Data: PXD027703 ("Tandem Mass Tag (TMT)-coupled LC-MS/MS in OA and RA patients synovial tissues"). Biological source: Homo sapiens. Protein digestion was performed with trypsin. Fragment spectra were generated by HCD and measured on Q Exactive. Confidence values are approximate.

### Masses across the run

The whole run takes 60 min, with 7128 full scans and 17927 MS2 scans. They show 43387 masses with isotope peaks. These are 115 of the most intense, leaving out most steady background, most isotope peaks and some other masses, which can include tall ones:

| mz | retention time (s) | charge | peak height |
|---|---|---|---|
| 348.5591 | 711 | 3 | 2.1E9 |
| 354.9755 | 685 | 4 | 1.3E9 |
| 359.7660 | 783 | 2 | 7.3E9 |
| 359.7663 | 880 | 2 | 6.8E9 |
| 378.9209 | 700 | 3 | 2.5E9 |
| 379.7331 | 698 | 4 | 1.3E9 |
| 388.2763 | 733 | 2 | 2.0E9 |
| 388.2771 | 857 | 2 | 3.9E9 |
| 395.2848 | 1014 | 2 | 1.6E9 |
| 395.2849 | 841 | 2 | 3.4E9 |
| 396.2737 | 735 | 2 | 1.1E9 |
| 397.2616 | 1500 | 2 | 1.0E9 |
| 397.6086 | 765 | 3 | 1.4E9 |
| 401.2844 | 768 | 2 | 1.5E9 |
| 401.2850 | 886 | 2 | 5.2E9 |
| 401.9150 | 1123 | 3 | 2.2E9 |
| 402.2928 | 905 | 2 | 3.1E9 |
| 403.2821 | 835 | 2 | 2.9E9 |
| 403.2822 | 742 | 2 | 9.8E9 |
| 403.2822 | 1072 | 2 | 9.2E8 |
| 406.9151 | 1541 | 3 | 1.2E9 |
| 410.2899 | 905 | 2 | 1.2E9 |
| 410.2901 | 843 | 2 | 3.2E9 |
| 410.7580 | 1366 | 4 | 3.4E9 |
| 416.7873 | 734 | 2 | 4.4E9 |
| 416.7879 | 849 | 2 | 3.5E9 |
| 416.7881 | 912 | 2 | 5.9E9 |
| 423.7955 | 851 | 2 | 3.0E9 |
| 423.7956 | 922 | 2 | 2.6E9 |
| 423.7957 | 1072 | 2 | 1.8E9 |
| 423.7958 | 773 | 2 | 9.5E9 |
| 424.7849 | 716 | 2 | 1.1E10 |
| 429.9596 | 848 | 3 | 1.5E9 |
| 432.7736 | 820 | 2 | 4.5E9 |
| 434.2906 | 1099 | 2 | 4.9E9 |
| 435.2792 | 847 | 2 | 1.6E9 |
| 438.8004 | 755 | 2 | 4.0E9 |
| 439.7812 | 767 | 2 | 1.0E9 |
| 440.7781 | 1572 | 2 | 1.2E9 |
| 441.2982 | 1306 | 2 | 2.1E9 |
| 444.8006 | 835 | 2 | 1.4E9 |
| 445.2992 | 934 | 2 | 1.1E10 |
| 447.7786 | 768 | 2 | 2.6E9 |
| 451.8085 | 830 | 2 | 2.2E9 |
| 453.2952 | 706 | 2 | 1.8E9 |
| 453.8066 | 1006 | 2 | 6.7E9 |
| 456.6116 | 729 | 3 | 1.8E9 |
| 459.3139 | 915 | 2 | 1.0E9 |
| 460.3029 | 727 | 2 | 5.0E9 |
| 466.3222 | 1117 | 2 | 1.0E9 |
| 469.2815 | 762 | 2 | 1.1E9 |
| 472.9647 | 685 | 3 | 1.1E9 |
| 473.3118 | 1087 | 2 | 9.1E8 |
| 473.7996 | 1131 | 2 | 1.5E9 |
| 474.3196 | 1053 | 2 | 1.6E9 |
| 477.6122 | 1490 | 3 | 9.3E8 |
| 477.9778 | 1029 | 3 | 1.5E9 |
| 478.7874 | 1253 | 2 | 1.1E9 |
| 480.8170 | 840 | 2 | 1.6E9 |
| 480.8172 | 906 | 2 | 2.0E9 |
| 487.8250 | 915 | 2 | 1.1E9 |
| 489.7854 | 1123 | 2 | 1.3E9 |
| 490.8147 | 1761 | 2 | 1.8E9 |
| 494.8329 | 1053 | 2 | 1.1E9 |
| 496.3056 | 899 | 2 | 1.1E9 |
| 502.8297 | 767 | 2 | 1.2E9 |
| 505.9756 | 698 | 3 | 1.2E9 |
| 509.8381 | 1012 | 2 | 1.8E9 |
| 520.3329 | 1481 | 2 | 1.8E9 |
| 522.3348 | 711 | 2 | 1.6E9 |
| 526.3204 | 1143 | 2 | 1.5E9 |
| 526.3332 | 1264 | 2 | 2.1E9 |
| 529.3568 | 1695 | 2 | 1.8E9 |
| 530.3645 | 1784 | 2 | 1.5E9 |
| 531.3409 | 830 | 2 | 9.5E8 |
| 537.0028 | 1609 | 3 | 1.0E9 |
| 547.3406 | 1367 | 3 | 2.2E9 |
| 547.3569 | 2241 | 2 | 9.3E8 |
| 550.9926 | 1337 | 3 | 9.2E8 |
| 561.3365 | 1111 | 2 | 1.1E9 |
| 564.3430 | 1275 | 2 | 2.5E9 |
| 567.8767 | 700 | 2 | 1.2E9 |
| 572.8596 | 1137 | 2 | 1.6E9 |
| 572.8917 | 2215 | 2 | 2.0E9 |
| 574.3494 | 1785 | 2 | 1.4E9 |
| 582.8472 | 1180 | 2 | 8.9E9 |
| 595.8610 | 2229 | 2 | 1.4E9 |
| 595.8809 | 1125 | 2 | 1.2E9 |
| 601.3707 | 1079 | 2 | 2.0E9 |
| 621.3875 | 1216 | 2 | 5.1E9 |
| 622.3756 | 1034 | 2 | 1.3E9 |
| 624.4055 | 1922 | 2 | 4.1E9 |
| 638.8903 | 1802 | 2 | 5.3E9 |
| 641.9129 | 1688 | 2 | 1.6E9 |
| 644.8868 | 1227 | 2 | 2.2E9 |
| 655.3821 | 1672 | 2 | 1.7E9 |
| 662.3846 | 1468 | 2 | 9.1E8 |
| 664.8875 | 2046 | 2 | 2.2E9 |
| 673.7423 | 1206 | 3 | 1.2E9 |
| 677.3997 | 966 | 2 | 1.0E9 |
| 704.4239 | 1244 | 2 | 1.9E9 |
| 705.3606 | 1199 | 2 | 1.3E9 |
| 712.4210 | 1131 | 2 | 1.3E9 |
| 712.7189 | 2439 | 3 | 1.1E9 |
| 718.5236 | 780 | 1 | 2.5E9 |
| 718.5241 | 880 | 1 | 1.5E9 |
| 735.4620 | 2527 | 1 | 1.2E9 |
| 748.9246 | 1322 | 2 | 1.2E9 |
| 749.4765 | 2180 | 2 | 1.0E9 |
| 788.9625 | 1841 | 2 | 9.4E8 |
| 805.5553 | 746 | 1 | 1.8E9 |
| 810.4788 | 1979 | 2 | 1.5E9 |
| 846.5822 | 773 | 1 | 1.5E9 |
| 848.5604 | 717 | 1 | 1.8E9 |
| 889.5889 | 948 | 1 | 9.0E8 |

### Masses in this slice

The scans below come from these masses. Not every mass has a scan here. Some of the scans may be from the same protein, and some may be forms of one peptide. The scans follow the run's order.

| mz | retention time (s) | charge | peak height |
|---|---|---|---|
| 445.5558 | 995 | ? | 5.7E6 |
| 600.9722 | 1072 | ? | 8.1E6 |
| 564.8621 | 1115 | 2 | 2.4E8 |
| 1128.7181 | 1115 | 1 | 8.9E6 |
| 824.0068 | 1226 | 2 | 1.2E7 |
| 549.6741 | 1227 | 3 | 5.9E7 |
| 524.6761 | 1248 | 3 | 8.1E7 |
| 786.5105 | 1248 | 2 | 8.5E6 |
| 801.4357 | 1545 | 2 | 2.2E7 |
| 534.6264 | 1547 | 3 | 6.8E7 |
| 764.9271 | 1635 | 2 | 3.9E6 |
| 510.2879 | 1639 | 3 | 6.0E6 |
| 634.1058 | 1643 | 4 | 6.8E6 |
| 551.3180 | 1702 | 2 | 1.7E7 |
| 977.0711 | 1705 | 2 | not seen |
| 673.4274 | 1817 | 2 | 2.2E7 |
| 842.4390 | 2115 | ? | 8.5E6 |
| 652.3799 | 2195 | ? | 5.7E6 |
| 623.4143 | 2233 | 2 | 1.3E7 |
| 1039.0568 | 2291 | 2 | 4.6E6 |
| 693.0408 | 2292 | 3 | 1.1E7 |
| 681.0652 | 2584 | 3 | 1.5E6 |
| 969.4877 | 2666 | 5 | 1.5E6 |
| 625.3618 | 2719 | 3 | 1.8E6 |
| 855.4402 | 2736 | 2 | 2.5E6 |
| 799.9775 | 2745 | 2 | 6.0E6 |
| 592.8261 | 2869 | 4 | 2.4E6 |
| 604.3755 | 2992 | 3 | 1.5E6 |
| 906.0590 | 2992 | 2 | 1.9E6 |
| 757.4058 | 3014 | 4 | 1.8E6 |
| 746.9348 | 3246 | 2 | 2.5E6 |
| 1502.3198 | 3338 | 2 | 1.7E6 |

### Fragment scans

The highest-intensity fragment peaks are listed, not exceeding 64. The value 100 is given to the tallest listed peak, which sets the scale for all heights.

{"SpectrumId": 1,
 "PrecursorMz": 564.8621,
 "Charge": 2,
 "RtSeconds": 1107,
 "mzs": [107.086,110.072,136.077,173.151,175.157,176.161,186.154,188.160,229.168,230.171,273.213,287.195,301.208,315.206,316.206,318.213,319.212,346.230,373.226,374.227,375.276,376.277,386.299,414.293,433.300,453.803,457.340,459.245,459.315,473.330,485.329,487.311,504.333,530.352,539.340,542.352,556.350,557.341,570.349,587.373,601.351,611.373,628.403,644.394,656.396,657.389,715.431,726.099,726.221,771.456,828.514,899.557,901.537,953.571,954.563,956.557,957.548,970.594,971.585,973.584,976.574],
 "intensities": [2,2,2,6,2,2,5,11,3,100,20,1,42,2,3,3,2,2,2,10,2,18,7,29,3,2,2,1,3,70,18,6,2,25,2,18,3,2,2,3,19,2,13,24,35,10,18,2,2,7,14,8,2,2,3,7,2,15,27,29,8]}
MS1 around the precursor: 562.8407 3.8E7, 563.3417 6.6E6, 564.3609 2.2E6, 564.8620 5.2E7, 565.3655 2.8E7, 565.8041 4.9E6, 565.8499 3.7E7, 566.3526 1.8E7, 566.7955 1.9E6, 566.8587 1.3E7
Possible identities: {"(tmt)-ALAGNPK(tmt)": "confident"}
Ions assigned:
tag ion: 230.171
a1: 273.213
b1: 301.208
y1: 376.277
a2: 386.299
b2: 414.293
y2: 473.330
b3: 485.329
b4: 542.352
prec-NH3++: 556.350
y3-NH3: 570.349
y3: 587.373
a5: 628.403
y4: 644.394
b5: 656.396
y5: 715.431
y6: 828.514

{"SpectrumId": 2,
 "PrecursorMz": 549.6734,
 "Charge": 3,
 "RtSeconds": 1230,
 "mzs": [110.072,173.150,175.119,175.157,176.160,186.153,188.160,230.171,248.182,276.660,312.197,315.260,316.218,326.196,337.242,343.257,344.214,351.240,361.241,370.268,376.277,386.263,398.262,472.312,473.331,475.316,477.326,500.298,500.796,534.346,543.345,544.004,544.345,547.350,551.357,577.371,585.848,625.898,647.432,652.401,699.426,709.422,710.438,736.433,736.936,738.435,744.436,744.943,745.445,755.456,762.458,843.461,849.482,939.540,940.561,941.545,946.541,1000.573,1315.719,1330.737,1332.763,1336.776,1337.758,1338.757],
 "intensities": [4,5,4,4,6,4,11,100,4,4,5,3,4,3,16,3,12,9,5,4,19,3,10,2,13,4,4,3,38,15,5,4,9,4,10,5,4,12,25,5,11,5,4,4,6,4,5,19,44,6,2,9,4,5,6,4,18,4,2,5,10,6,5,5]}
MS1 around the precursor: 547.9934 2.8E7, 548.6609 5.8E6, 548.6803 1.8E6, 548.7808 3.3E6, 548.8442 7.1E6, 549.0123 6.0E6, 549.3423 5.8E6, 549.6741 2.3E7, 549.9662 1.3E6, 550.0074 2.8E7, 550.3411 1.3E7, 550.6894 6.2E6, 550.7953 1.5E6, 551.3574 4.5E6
Possible identities: {"(tmt)-NK(tmt)PSDLGTK(tmt)": "confident"}
Ions assigned:
tag ion: 230.171
a1: 316.218
b1: 344.214
b2++: 351.240
y1: 376.277
y2: 477.326
b5++: 500.796
y3: 534.346
prec-NH3+++: 544.004
b7++: 585.848
y4: 647.432
y8++: 652.401
y5: 762.458
y6: 849.482
y7: 946.541

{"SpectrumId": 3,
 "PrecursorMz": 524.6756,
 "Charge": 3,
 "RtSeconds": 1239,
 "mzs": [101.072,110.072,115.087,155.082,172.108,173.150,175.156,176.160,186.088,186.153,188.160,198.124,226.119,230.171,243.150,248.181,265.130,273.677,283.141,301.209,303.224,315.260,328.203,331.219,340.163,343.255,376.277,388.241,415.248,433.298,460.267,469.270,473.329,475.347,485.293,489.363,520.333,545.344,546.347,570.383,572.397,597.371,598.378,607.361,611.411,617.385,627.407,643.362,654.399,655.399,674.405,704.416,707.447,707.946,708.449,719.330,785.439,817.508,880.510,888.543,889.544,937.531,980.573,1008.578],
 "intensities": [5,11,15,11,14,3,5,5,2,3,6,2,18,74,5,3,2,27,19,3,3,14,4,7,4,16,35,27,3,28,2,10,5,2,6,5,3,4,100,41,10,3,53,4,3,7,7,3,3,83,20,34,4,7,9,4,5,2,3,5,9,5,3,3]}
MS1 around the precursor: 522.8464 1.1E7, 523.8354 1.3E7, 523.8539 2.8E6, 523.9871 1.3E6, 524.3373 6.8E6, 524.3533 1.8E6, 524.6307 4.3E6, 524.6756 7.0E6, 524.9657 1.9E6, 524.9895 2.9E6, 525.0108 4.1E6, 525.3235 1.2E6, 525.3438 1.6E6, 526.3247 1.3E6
Possible identities: {"(tmt)-ANVEK(tmt)PVK(tmt)": "fairly confident"}
Ions assigned:
tag ion: 230.171
b1: 301.209
y1: 376.277
b2: 415.248
y2: 475.347
y6-H2O++: 570.383
y3: 572.397
y7-H2O++: 627.407
b4: 643.362

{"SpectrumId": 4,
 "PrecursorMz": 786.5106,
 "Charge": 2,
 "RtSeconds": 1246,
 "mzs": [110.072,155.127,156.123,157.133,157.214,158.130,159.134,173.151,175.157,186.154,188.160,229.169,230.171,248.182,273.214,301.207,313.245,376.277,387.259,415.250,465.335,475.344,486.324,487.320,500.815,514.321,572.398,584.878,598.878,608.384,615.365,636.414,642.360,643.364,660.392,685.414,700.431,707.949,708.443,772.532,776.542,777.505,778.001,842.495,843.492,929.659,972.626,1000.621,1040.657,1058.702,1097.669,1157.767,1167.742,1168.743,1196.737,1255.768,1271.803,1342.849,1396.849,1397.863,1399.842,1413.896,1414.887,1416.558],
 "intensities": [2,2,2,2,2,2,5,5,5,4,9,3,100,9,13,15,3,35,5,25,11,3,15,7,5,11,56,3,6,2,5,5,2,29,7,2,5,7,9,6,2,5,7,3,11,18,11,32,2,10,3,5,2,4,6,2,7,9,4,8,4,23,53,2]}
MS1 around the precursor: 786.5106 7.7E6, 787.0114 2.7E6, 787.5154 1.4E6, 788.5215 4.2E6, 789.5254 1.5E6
Same neutral mass as scan 3, at another charge and at about the same time. Shared peaks include scan 3's b1, b2, b4, y1, y2 and y3.
Possible identities: {"(tmt)-ANVEK(tmt)PVK(tmt)": "confident"}
Ions assigned:
tag ion: 230.171
a1: 273.214
b1: 301.207
y1: 376.277
a2: 387.259
b2: 415.250
y4++: 465.335
y2: 475.344
a3: 486.324
b5++: 500.815
b3: 514.321
y3: 572.398
b7++: 598.878
a4: 615.365
y7++: 636.414
b4: 643.364
prec-H2O++: 777.505
prec-NH3++: 778.001
y4: 929.659
a5: 972.626
b5: 1000.621
y5: 1058.702
b6: 1097.669
y6: 1157.767
a7: 1168.743
b7: 1196.737
y7: 1271.803

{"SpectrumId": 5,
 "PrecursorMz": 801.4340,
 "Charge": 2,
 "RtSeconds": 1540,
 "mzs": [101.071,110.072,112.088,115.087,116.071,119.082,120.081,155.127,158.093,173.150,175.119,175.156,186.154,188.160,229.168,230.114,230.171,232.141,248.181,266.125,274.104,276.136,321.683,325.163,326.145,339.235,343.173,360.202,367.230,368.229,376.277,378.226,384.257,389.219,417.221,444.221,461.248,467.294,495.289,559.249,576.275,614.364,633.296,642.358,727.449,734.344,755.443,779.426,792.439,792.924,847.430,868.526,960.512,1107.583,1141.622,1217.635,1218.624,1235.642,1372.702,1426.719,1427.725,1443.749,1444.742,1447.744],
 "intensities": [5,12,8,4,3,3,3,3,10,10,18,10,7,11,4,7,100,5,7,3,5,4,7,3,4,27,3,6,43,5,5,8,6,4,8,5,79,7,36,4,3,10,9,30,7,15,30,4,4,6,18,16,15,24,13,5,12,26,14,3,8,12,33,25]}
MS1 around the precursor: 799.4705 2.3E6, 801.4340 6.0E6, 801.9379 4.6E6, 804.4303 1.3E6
Possible identities: {"(tmt)-HQFLLTGDTQGR": "confident"}
Ions assigned:
Imm-Q: 101.071
Imm-H: 110.072
Imm-R-NH3: 112.088
Imm-F: 120.081
y1-NH3: 158.093
y1: 175.119
int(TQ): 230.114
tag ion: 230.171
y2: 232.141
int(TGD): 274.104
int(QF): 276.136
a1: 339.235
y3-NH3: 343.173
y3: 360.202
b1: 367.230
int(QFL): 389.219
y4-NH3: 444.221
y4: 461.248
a2: 467.294
b2: 495.289
y5-NH3: 559.249
y5: 576.275
a3: 614.364
y6: 633.296
b3: 642.358
a4: 727.449
y7: 734.344
b4: 755.443
prec-NH3++: 792.924
y8: 847.430
b5: 868.526
y9: 960.512
y10: 1107.583
b8: 1141.622
y11-H2O: 1217.635
y11-NH3: 1218.624
y11: 1235.642

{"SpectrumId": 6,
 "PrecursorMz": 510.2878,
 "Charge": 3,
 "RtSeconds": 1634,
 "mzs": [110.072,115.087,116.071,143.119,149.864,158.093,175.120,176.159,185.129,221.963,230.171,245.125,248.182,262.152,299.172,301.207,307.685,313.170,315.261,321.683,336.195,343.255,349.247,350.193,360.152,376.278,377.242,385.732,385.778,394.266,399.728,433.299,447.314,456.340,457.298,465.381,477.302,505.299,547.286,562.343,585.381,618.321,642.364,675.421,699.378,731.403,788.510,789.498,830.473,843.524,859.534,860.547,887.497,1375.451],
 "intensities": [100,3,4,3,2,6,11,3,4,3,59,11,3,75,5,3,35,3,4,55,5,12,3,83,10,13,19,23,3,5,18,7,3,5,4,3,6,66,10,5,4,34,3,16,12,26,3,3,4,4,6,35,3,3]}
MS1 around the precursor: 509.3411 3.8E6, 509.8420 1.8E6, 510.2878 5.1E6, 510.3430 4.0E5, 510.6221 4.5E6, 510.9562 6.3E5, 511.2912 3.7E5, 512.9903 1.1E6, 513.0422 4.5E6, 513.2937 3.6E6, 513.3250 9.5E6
Possible identities: {"(tmt)-FQHGVIAAVDSR": "confident"}
Ions assigned:
Imm-H: 110.072
y1-NH3: 158.093
y1: 175.120
int(IA): 185.129
tag ion: 230.171
y2-NH3: 245.125
y2: 262.152
b3-NH3++: 313.170
b3++: 321.683
a1: 349.247
b4++: 350.193
y3-NH3: 360.152
b1: 377.242
b5++: 399.728
a2: 477.302
b2: 505.299
y5: 547.286
y6: 618.321
b3: 642.364
b4: 699.378
y7: 731.403
y8: 830.473
y9: 887.497

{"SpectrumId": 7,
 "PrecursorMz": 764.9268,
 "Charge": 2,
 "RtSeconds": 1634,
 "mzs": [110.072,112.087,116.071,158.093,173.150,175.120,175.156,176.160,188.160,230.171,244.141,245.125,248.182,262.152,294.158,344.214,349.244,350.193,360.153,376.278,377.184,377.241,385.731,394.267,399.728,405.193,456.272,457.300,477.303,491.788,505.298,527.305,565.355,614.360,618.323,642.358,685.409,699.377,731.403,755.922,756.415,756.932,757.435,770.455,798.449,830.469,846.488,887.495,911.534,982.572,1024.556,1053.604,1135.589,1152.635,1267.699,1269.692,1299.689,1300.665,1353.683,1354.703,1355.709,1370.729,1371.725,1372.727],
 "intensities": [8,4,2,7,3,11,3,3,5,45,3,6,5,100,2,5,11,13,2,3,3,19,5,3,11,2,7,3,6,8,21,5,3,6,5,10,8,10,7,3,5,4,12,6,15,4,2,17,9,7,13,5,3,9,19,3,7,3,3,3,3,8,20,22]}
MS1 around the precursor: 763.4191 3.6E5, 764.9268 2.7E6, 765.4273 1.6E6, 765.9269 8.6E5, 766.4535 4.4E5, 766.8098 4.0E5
Same neutral mass as scan 6, in a different charge state and at about the same time. The peaks in common include scan 6's b3, b4, y1, y2, y6, y7, y8 and y9.
Possible identities: {"(tmt)-FQHGVIAAVDSR": "confident"}
Ions assigned:
Imm-H: 110.072
Imm-R-NH3: 112.087
y1-NH3: 158.093
y1: 175.120
tag ion: 230.171
y2-H2O: 244.141
y2-NH3: 245.125
y2: 262.152
int(HGV): 294.158
a1: 349.244
y3-NH3: 360.153
y3: 377.184
b1: 377.241
b6++: 456.272
a2: 477.303
b7++: 491.788
b2: 505.298
b8++: 527.305
a3: 614.360
y6: 618.323
b3: 642.358
b4: 699.377
y7: 731.403
prec-H2O++: 755.922
prec-NH3++: 756.415
a5: 770.455
b5: 798.449
y8: 830.469
y9: 887.495
b6: 911.534
b7: 982.572
y10: 1024.556
b8: 1053.604
y11-NH3: 1135.589
b10: 1267.699

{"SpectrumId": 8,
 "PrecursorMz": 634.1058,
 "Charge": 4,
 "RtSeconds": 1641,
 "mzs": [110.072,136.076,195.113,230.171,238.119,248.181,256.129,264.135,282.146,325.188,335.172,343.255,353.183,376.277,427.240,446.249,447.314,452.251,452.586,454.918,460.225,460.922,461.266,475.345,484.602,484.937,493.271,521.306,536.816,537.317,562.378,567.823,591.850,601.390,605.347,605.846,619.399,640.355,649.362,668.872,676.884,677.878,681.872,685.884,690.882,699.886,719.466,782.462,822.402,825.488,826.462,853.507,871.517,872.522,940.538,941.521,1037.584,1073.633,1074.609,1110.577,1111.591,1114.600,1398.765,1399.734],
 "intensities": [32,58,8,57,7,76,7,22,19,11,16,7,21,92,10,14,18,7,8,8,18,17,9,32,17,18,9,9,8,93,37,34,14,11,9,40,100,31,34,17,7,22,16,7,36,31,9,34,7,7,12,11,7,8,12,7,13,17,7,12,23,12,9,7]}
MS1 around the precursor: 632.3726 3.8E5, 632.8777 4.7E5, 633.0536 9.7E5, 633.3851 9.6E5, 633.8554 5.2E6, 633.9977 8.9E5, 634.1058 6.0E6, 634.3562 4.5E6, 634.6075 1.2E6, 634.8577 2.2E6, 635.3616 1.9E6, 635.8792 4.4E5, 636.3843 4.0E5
Possible identities: unassigned

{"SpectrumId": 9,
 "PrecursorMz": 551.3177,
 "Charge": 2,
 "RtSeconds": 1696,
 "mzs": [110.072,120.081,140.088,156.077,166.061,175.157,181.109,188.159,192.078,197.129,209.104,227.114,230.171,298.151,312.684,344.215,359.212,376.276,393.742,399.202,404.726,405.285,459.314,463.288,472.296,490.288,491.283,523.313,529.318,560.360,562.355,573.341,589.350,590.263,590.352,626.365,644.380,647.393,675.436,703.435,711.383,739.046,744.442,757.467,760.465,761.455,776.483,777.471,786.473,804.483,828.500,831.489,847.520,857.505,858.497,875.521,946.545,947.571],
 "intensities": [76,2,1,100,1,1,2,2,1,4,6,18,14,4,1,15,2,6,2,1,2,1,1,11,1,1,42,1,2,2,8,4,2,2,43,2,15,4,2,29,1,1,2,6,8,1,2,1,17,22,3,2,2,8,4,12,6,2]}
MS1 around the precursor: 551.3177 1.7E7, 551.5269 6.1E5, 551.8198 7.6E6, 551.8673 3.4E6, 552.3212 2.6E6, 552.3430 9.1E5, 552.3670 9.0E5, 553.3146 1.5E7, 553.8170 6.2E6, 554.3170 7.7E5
Possible identities: {"(tmt)-NFVLTAAH": "confident"}
Ions assigned:
Imm-H: 110.072
Imm-F: 120.081
y1: 156.077
y2-H2O: 209.104
y2: 227.114
tag ion: 230.171
y3: 298.151
b1: 344.215
y4: 399.202
a2: 463.288
b2: 491.283
a3: 562.355
b3: 590.352
a4: 675.436
b4: 703.435
b5-H2O: 786.473
b5: 804.483
b6-H2O: 857.505
b6-NH3: 858.497
b6: 875.521

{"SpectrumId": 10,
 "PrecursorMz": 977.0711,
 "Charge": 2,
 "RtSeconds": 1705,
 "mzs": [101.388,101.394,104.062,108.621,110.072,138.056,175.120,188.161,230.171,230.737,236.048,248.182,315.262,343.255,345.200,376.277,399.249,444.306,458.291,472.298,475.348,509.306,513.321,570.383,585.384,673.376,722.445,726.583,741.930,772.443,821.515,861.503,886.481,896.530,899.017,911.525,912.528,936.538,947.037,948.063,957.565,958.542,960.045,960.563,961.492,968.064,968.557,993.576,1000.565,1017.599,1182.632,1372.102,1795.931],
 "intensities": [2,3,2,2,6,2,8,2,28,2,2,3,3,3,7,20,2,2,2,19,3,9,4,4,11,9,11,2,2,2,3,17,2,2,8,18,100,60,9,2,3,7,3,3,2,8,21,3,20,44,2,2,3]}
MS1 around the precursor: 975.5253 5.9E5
Possible identities: {"(tmt)-LELHVDGPPPRPQLR": "confident"}
Ions assigned:
Imm-H: 110.072
y1: 175.120
tag ion: 230.171
a1: 315.262
b1: 343.255
a2: 444.306
b2: 472.298
y9++: 509.306
y4: 513.321
b3: 585.384
b4: 722.445
b5: 821.515
b6: 936.538
prec-H2O++: 968.064
prec-NH3++: 968.557
b7: 993.576
y9-NH3: 1000.565
y9: 1017.599

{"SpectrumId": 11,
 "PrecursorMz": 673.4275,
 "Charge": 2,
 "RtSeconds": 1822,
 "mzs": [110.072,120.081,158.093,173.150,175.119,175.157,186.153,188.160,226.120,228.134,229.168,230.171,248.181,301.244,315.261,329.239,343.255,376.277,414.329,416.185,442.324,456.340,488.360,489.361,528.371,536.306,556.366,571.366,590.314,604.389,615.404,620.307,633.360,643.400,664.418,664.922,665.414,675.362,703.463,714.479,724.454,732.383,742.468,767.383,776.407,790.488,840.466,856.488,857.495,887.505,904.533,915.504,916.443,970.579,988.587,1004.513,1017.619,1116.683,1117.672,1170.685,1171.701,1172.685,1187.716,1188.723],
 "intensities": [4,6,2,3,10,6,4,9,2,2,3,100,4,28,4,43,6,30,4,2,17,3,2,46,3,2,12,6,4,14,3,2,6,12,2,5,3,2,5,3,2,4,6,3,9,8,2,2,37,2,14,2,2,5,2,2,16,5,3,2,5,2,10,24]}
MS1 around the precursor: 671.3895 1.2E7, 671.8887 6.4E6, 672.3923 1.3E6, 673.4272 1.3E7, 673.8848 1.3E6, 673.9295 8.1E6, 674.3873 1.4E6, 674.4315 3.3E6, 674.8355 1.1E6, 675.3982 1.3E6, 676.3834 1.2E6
Possible identities: {"(tmt)-VINSVDIK(tmt)": "confident"}
Ions assigned:
int(IN): 228.134
tag ion: 230.171
a1: 301.244
b1: 329.239
y1: 376.277
a2: 414.329
b2: 442.324
y2: 489.361
a3: 528.371
b3: 556.366
y3: 604.389
a4: 615.404
b4: 643.400
prec-H2O++: 664.418
y4: 703.463
b5-H2O: 724.454
b5: 742.468
y5: 790.488
b6-NH3: 840.466
b6: 857.495
y6-NH3: 887.505
y6: 904.533
b7: 970.579
y7: 1017.619
Probable second peptide in the scan: (tmt)-IIDTPQFQR (2+, m/z 673.89): y1 175.119, b2 456.340, b3 571.366, y5 675.362, y6 776.407, y8 1004.513

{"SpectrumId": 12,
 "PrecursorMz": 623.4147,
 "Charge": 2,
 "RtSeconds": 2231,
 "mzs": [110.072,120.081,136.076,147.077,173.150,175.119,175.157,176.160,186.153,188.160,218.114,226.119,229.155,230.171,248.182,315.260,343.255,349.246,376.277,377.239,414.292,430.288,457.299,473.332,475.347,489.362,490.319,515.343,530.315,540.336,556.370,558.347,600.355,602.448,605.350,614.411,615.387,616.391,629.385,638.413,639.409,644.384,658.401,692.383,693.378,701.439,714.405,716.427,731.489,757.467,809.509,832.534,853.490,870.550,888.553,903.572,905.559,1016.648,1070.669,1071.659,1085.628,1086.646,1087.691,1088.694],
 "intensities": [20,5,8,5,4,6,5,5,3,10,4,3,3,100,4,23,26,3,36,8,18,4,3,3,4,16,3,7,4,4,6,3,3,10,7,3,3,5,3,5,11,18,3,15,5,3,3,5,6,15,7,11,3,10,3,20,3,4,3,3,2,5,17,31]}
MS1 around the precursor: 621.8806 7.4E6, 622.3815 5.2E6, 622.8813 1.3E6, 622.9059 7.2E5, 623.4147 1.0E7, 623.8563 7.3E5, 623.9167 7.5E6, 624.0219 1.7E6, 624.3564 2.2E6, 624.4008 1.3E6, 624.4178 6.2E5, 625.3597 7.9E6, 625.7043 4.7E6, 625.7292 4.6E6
Possible identities: {"(tmt)-IATELLK(tmt)": "confident"}
Ions assigned:
tag ion: 230.171
a1: 315.260
b1: 343.255
y1: 376.277
b2: 414.292
y2: 489.362
b3: 515.343
y3: 602.448
prec-H2O++: 614.411
a4: 616.391
b4: 644.384
y4: 731.489
b5: 757.467
y5: 832.534
b6: 870.550
y6: 903.572

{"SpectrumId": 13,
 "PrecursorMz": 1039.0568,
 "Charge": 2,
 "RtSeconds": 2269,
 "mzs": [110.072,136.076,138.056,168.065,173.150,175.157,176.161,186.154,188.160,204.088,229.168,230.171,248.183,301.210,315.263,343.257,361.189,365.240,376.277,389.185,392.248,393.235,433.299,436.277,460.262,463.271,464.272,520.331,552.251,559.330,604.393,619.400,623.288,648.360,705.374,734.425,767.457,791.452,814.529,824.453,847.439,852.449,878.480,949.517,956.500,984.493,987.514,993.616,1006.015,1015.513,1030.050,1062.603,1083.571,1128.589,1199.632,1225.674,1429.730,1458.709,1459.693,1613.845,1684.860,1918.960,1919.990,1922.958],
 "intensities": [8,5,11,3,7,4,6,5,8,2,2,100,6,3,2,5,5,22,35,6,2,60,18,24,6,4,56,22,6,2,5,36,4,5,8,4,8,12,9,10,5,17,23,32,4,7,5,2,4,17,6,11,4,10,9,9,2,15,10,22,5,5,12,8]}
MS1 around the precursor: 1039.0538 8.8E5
Possible identities: {"(tmt)-YAPSGFYIASGDVSGK(tmt)": "confident"}
Ions assigned:
Imm-Y: 136.076
tag ion: 230.171
a1: 365.240
y1: 376.277
int(PSGF): 389.185
b1: 393.235
y2: 433.299
a2: 436.277
b2: 464.272
y3: 520.331
int(PSGFY): 552.251
y4: 619.400
b4: 648.360
b5: 705.374
y5: 734.425
y6: 791.452
a6: 824.453
b6: 852.449
y7: 878.480
y8: 949.517
a7: 987.514
b7: 1015.513
prec-H2O++: 1030.050
y9: 1062.603
b8: 1128.589
b9: 1199.632
y10: 1225.674
b12: 1458.709
y14: 1613.845

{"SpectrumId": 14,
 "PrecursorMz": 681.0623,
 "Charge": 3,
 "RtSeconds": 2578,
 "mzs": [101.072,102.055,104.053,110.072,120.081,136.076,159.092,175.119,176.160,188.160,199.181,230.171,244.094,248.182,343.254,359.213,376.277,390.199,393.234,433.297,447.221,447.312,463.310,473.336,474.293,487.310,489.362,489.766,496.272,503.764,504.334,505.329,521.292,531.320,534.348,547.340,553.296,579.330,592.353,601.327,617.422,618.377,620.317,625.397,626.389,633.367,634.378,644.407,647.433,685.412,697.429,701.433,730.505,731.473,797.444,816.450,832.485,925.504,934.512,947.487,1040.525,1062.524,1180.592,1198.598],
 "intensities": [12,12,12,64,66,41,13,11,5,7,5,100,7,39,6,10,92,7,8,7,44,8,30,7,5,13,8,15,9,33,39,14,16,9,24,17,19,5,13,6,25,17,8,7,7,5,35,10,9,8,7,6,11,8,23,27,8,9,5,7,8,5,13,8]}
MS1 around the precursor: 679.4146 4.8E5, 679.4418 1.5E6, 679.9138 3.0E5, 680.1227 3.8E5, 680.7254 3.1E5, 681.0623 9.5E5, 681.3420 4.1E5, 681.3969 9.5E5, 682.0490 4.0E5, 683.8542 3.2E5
Possible identities: {"(tmt)-YQIYQDGTLLIQK(tmt)": "confident"}
Ions assigned:
Imm-Q: 101.072
Imm-Y: 136.076
tag ion: 230.171
y1: 376.277
b1: 393.234
y2-NH3: 487.310
y2: 504.334
b2: 521.292
y3: 617.422
b3: 634.378
y4: 730.505
b4: 797.444
b5: 925.504
b6: 1040.525
b8-H2O: 1180.592
b8: 1198.598

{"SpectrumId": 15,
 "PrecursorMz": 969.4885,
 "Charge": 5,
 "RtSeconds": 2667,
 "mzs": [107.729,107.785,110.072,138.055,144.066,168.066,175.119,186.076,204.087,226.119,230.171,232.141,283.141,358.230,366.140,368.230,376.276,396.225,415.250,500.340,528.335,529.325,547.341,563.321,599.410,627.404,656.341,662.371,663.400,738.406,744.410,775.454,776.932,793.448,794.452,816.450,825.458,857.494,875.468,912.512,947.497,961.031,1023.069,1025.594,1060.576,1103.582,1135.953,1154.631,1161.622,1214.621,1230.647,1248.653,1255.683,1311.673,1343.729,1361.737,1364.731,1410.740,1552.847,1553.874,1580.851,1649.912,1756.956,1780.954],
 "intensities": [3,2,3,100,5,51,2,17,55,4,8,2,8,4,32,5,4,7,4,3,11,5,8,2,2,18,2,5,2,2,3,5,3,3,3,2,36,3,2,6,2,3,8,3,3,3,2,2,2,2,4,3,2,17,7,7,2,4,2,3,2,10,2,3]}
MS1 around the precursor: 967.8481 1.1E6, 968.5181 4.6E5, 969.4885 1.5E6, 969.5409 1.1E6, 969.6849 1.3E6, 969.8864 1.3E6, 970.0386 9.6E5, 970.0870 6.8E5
Possible identities: unknown

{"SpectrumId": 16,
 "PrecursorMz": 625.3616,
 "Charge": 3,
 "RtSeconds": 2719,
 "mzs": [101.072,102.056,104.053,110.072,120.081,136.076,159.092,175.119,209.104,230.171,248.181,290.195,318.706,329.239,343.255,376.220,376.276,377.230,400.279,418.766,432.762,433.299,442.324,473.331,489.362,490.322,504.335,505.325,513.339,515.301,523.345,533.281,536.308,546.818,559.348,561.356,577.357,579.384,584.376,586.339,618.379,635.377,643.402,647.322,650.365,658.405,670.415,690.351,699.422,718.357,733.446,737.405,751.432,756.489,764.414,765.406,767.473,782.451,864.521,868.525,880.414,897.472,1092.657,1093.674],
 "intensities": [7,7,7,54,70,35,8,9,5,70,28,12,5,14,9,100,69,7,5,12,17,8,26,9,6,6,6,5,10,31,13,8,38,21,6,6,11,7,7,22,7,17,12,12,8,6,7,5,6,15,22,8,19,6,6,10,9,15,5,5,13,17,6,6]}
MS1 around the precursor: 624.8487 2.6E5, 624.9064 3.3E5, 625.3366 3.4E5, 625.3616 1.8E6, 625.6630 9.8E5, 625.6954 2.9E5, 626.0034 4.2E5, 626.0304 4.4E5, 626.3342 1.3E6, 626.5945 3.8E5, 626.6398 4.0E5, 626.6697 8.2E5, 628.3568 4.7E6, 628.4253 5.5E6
Possible identities: {"(tmt)-VLHGDLIDFVC(cam)K(tmt)": "confident"}
Ions assigned:
Imm-H: 110.072
Imm-F: 120.081
tag ion: 230.171
b3++: 290.195
b4++: 318.706
b1: 329.239
b5++: 376.220
y1: 376.276
b6++: 432.762
b2: 442.324
y2: 536.308
b8++: 546.818
b3: 579.384
y3: 635.377
b5: 751.432
y11-H2O++: 764.414
y4: 782.451
b6: 864.521
y5: 897.472

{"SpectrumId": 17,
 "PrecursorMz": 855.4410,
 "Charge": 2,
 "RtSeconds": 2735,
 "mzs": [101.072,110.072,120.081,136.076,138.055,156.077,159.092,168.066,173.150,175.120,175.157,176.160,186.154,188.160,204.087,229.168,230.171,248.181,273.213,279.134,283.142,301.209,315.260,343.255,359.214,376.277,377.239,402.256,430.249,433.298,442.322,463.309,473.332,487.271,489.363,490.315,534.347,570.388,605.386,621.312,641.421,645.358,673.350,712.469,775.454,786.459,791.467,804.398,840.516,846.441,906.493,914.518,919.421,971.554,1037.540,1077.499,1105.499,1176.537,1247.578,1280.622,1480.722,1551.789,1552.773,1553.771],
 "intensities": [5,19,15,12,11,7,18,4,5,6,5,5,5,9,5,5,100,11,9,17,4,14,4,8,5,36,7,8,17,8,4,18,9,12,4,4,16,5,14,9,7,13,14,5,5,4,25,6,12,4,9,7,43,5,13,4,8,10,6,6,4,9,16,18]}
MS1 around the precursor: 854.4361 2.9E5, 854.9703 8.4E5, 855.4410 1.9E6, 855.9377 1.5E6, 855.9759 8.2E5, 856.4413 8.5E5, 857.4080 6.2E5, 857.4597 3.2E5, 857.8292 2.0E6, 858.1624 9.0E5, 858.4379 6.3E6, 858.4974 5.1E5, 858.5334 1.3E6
Possible identities: {"(tmt)-AEGWMDWAASK(tmt)": "confident"}
Ions assigned:
Imm-W: 159.092
tag ion: 230.171
a1: 273.213
b1: 301.209
y1: 376.277
a2: 402.256
b2: 430.249
y2: 463.309
b3: 487.271
y3: 534.347
y4: 605.386
a4: 645.358
b4: 673.350
y5: 791.467
b5: 804.398
prec-H2O++: 846.441
y6: 906.493
b6: 919.421
y7: 1037.540
a7: 1077.499
b7: 1105.499
b8: 1176.537
b9: 1247.578
y9: 1280.622

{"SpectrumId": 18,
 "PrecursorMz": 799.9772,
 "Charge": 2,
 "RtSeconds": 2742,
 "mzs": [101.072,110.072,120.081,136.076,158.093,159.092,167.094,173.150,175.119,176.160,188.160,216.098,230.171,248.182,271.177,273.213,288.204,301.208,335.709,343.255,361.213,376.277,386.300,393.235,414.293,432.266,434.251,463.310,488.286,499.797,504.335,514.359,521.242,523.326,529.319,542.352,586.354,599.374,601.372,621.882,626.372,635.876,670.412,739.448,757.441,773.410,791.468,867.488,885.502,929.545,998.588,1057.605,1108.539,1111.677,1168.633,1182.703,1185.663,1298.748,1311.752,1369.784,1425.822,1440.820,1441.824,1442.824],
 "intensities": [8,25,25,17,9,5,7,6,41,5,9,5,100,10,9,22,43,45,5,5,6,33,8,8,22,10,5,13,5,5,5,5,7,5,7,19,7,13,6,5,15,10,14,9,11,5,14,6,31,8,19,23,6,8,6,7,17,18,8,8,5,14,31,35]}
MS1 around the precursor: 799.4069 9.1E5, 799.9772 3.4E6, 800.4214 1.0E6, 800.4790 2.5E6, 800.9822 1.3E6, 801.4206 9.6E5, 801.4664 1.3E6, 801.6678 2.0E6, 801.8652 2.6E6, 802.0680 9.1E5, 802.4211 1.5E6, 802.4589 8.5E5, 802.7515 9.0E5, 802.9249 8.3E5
Possible identities: {"(tmt)-ALQGASQIIAEIR": "confident"}
Ions assigned:
Imm-Q: 101.072
y1-NH3: 158.093
y1: 175.119
int(SQ): 216.098
tag ion: 230.171
y2-NH3: 271.177
a1: 273.213
y2: 288.204
b1: 301.208
a2: 386.300
b2: 414.293
y4: 488.286
a3: 514.359
b3: 542.352
b4: 599.374
y5: 601.372
b5: 670.412
b6: 757.441
prec-NH3++: 791.468
b7-H2O: 867.488
b7: 885.502
y8: 929.545
b8: 998.588
y10: 1057.605
b9: 1111.677
y11-NH3: 1168.633
b10: 1182.703
y11: 1185.663
y12: 1298.748
b11: 1311.752

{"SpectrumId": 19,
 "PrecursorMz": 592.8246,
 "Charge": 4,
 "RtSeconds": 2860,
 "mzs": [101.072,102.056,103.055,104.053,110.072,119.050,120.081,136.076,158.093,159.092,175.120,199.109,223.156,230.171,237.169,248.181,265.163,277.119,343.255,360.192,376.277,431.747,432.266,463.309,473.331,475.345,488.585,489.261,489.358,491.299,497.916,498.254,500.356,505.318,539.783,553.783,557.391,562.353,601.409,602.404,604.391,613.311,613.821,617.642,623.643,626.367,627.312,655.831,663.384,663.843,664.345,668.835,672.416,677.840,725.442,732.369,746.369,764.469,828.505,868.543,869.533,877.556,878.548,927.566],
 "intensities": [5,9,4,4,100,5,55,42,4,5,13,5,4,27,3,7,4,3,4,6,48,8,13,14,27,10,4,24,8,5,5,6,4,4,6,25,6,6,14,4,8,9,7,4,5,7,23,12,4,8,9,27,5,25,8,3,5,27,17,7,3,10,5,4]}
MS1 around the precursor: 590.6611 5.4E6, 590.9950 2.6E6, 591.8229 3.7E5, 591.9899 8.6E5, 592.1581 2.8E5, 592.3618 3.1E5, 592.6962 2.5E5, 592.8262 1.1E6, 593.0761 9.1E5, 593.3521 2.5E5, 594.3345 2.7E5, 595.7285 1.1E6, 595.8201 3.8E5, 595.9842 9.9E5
Possible identities: {"(tmt)-C(cam)K(tmt)DDEFTHLYTLIVR": "confident"}
Ions assigned:
Imm-E: 102.056
Imm-H: 110.072
Imm-F: 120.081
Imm-Y: 136.076
y1-NH3: 158.093
y1: 175.120
tag ion: 230.171
int(EF): 277.119
b3++: 431.747
b4++: 489.261
b8+++: 497.916
b8+++ iso1: 498.254
y4: 500.356
b5++: 553.783
y5: 601.409
b11+++: 623.643
b6++: 627.312
b7-H2O++: 668.835
b7++: 677.840
b8++: 746.369
y6: 764.469
y7: 877.556

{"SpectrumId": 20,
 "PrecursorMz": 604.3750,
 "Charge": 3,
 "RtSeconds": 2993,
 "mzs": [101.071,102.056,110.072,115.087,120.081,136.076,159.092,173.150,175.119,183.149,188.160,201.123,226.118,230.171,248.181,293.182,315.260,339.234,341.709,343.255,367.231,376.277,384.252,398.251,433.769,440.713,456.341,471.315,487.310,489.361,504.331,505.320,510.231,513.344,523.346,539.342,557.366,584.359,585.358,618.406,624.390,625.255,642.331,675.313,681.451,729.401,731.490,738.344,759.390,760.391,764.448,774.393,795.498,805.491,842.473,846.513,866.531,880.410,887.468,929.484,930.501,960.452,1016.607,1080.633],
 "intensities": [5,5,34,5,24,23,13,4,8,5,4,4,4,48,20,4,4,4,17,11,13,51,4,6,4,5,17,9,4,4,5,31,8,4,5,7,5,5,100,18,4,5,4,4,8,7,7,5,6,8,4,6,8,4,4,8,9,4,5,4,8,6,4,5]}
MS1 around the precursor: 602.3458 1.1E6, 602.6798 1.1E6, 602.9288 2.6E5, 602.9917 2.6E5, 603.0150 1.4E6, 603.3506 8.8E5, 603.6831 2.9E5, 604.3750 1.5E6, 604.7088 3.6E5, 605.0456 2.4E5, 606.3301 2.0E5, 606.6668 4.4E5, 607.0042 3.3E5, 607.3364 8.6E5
Possible identities: {"(tmt)-IGANPLAVDLLEK(tmt)": "confident"}
Ions assigned:
Imm-E: 102.056
tag ion: 230.171
a1: 315.260
b1: 343.255
y1: 376.277
b3: 471.315
y2-H2O: 487.310
y2: 505.320
a4: 557.366
b4: 585.358
y3: 618.406
y4: 731.490
b6: 795.498
y5: 846.513
b7: 866.531
b9: 1080.633

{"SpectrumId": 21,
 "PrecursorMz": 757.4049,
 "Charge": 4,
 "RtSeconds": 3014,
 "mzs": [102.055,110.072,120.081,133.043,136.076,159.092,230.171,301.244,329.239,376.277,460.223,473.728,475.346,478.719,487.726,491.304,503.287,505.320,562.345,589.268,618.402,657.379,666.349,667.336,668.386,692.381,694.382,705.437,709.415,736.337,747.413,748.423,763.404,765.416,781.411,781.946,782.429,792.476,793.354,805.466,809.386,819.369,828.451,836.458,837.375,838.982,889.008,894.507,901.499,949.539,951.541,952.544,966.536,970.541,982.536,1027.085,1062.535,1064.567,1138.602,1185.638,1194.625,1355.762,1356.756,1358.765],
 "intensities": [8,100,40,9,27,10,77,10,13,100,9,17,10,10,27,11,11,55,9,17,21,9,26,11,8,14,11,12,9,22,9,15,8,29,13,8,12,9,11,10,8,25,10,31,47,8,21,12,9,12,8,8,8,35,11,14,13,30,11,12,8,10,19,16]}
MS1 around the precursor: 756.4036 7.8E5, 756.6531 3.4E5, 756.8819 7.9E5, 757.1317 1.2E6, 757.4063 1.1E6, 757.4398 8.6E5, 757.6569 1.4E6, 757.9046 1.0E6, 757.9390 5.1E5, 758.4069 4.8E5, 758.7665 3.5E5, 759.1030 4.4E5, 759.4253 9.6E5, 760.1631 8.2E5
Possible identities: {"(tmt)-DDEFTHLYTLIVRPDNTYEVK(tmt)": "confident"}
Ions assigned:
Imm-E: 102.055
Imm-H: 110.072
Imm-F: 120.081
Imm-Y: 136.076
tag ion: 230.171
y1: 376.277
b2: 460.223
y2: 475.346
b6-H2O++: 478.719
b6++: 487.726
b3: 589.268
b4: 736.337
y11++: 781.946
b5-H2O: 819.369
y13++: 889.008
y14++: 970.541
y6: 982.536
y15++: 1027.085
y8: 1194.625

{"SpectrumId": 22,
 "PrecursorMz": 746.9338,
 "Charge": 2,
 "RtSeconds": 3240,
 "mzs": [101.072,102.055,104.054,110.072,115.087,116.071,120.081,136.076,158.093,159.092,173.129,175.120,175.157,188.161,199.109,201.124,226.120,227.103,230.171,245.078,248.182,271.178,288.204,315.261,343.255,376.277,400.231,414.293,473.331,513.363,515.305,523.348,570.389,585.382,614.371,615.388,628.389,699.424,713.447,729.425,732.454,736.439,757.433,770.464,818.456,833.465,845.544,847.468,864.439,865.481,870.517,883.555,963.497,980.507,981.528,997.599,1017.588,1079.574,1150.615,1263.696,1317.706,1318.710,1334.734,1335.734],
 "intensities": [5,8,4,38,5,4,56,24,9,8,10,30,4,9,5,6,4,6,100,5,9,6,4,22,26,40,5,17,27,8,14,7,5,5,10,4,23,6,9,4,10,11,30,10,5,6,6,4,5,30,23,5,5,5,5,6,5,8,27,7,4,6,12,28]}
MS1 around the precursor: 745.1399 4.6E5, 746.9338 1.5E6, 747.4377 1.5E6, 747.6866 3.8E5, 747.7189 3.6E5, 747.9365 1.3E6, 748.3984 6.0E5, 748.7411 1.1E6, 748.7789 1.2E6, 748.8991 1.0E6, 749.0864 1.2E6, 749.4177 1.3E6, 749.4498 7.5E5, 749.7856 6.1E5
Possible identities: {"(tmt)-IAVDELFTSLR": "confident"}
Ions assigned:
Imm-E: 102.055
Imm-F: 120.081
y1-NH3: 158.093
int(SL-CO): 173.129
y1: 175.120
int(SL): 201.124
tag ion: 230.171
int(DE): 245.078
y2-NH3: 271.178
y2: 288.204
a1: 315.261
b1: 343.255
b2: 414.293
b3: 513.363
b4: 628.389
y6: 736.439
b5: 757.433
y7-H2O: 847.468
y7: 865.481
b6: 870.517
y8: 980.507
b7: 1017.588
y9: 1079.574
y10: 1150.615

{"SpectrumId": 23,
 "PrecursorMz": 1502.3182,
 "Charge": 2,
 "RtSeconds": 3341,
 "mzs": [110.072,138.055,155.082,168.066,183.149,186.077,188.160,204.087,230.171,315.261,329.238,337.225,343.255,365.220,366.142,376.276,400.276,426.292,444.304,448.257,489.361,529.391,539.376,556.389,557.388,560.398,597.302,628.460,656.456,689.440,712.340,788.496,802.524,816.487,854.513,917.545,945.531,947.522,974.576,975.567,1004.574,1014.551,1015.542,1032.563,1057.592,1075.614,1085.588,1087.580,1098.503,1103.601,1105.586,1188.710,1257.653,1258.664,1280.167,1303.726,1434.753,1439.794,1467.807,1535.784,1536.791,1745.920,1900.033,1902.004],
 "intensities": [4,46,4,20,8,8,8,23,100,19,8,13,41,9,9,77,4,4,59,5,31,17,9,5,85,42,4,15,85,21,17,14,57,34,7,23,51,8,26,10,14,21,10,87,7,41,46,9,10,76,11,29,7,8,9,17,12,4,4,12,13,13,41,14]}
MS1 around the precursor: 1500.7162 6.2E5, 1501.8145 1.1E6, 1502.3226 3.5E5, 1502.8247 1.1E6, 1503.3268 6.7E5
Possible identities: {"(tmt)-LTLVC(cam)ESAPGPITMDLTGDLEALK(tmt) as its M+1 isotope": "confident"}
Ions assigned:
int(PG): 155.082
tag ion: 230.171
a1: 315.261
b1: 343.255
int(PGPI): 365.220
y1: 376.276
b2-H2O: 426.292
b2: 444.304
y2: 489.361
a3: 529.391
b3-H2O: 539.376
b3: 557.388
y3: 560.398
a4: 628.460
b4: 656.456
y4: 689.440
a5: 788.496
y5: 802.524
b5: 816.487
y6: 917.545
b6: 945.531
y7: 974.576
b7-H2O: 1014.551
b7: 1032.563
y8: 1075.614
b8-H2O: 1085.588
b8: 1103.601
y9: 1188.710
y22++: 1280.167
y10: 1303.726
b12: 1467.807
y16: 1900.033

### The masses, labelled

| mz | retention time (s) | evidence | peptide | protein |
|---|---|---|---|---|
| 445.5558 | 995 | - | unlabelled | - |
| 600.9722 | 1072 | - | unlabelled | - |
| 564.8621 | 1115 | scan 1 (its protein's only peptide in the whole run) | (tmt)-ALAGNPK(tmt) | MGMT (or a close relative) (rests on one peptide) |
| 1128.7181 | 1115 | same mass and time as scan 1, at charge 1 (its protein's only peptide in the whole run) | (tmt)-ALAGNPK(tmt) | MGMT (or a close relative) (rests on one peptide) |
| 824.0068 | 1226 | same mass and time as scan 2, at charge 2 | (tmt)-NK(tmt)PSDLGTK(tmt) | STIP1 |
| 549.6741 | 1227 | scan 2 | (tmt)-NK(tmt)PSDLGTK(tmt) | STIP1 |
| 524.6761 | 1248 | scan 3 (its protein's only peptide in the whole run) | (tmt)-ANVEK(tmt)PVK(tmt) | GORASP1 (or a close relative) (rests on one peptide) |
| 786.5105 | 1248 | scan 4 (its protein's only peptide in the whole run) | (tmt)-ANVEK(tmt)PVK(tmt) | GORASP1 (or a close relative) (rests on one peptide) |
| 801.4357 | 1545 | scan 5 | (tmt)-HQFLLTGDTQGR | A1BG |
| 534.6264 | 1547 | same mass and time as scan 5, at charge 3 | (tmt)-HQFLLTGDTQGR | A1BG |
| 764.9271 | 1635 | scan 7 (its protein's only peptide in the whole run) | (tmt)-FQHGVIAAVDSR | PSMB8 (rests on one peptide) |
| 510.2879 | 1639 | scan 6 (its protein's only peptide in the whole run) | (tmt)-FQHGVIAAVDSR | PSMB8 (rests on one peptide) |
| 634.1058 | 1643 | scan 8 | unlabelled | - |
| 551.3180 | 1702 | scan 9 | (tmt)-NFVLTAAH | CMA1 (or a close relative) |
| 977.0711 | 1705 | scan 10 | (tmt)-LELHVDGPPPRPQLR | A1BG |
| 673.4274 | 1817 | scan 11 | (tmt)-VINSVDIK(tmt) | WDR1 |
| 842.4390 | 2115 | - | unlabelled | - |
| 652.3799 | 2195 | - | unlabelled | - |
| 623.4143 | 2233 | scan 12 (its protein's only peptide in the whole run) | (tmt)-IATELLK(tmt) | PXDN (rests on one peptide) |
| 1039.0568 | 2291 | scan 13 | (tmt)-YAPSGFYIASGDVSGK(tmt) | WDR1 |
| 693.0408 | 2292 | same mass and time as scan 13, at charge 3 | (tmt)-YAPSGFYIASGDVSGK(tmt) | WDR1 |
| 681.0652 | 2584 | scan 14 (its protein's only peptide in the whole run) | (tmt)-YQIYQDGTLLIQK(tmt) | MXRA5 (rests on one peptide) |
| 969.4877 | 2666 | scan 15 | unlabelled | - |
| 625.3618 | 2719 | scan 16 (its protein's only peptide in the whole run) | (tmt)-VLHGDLIDFVC(cam)K(tmt) | F13B (rests on one peptide) |
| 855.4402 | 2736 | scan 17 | (tmt)-AEGWMDWAASK(tmt) | NDRG1 |
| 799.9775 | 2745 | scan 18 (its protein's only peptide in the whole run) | (tmt)-ALQGASQIIAEIR | DNM1L (rests on one peptide) |
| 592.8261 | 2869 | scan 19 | (tmt)-C(cam)K(tmt)DDEFTHLYTLIVR | CALR |
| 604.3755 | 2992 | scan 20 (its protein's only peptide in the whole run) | (tmt)-IGANPLAVDLLEK(tmt) | MAPK14 (rests on one peptide) |
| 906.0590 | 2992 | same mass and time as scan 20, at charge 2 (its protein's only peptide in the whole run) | (tmt)-IGANPLAVDLLEK(tmt) | MAPK14 (rests on one peptide) |
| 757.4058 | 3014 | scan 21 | (tmt)-DDEFTHLYTLIVRPDNTYEVK(tmt) | CALR |
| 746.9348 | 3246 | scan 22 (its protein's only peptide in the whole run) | (tmt)-IAVDELFTSLR | SCFD2 (rests on one peptide) |
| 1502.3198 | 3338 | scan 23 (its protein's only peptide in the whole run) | (tmt)-LTLVC(cam)ESAPGPITMDLTGDLEALK(tmt) as its M+1 isotope | ARHGDIB (rests on one peptide) |

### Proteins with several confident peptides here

- Scans 5 and 10: 2 peptides of Alpha-1B-glycoprotein (A1BG, P04217). These scans cover residues 79-90 and 392-406 of its 495 residues.
- Scans 11 and 13: 2 peptides of WD repeat-containing protein 1 (WDR1, O75083). These scans cover residues 66-81 and 148-155 of its 606 residues.
- Scans 19 and 21: 2 peptides of Calreticulin (CALR, P27797). These scans cover residues 163-185 of its 417 residues.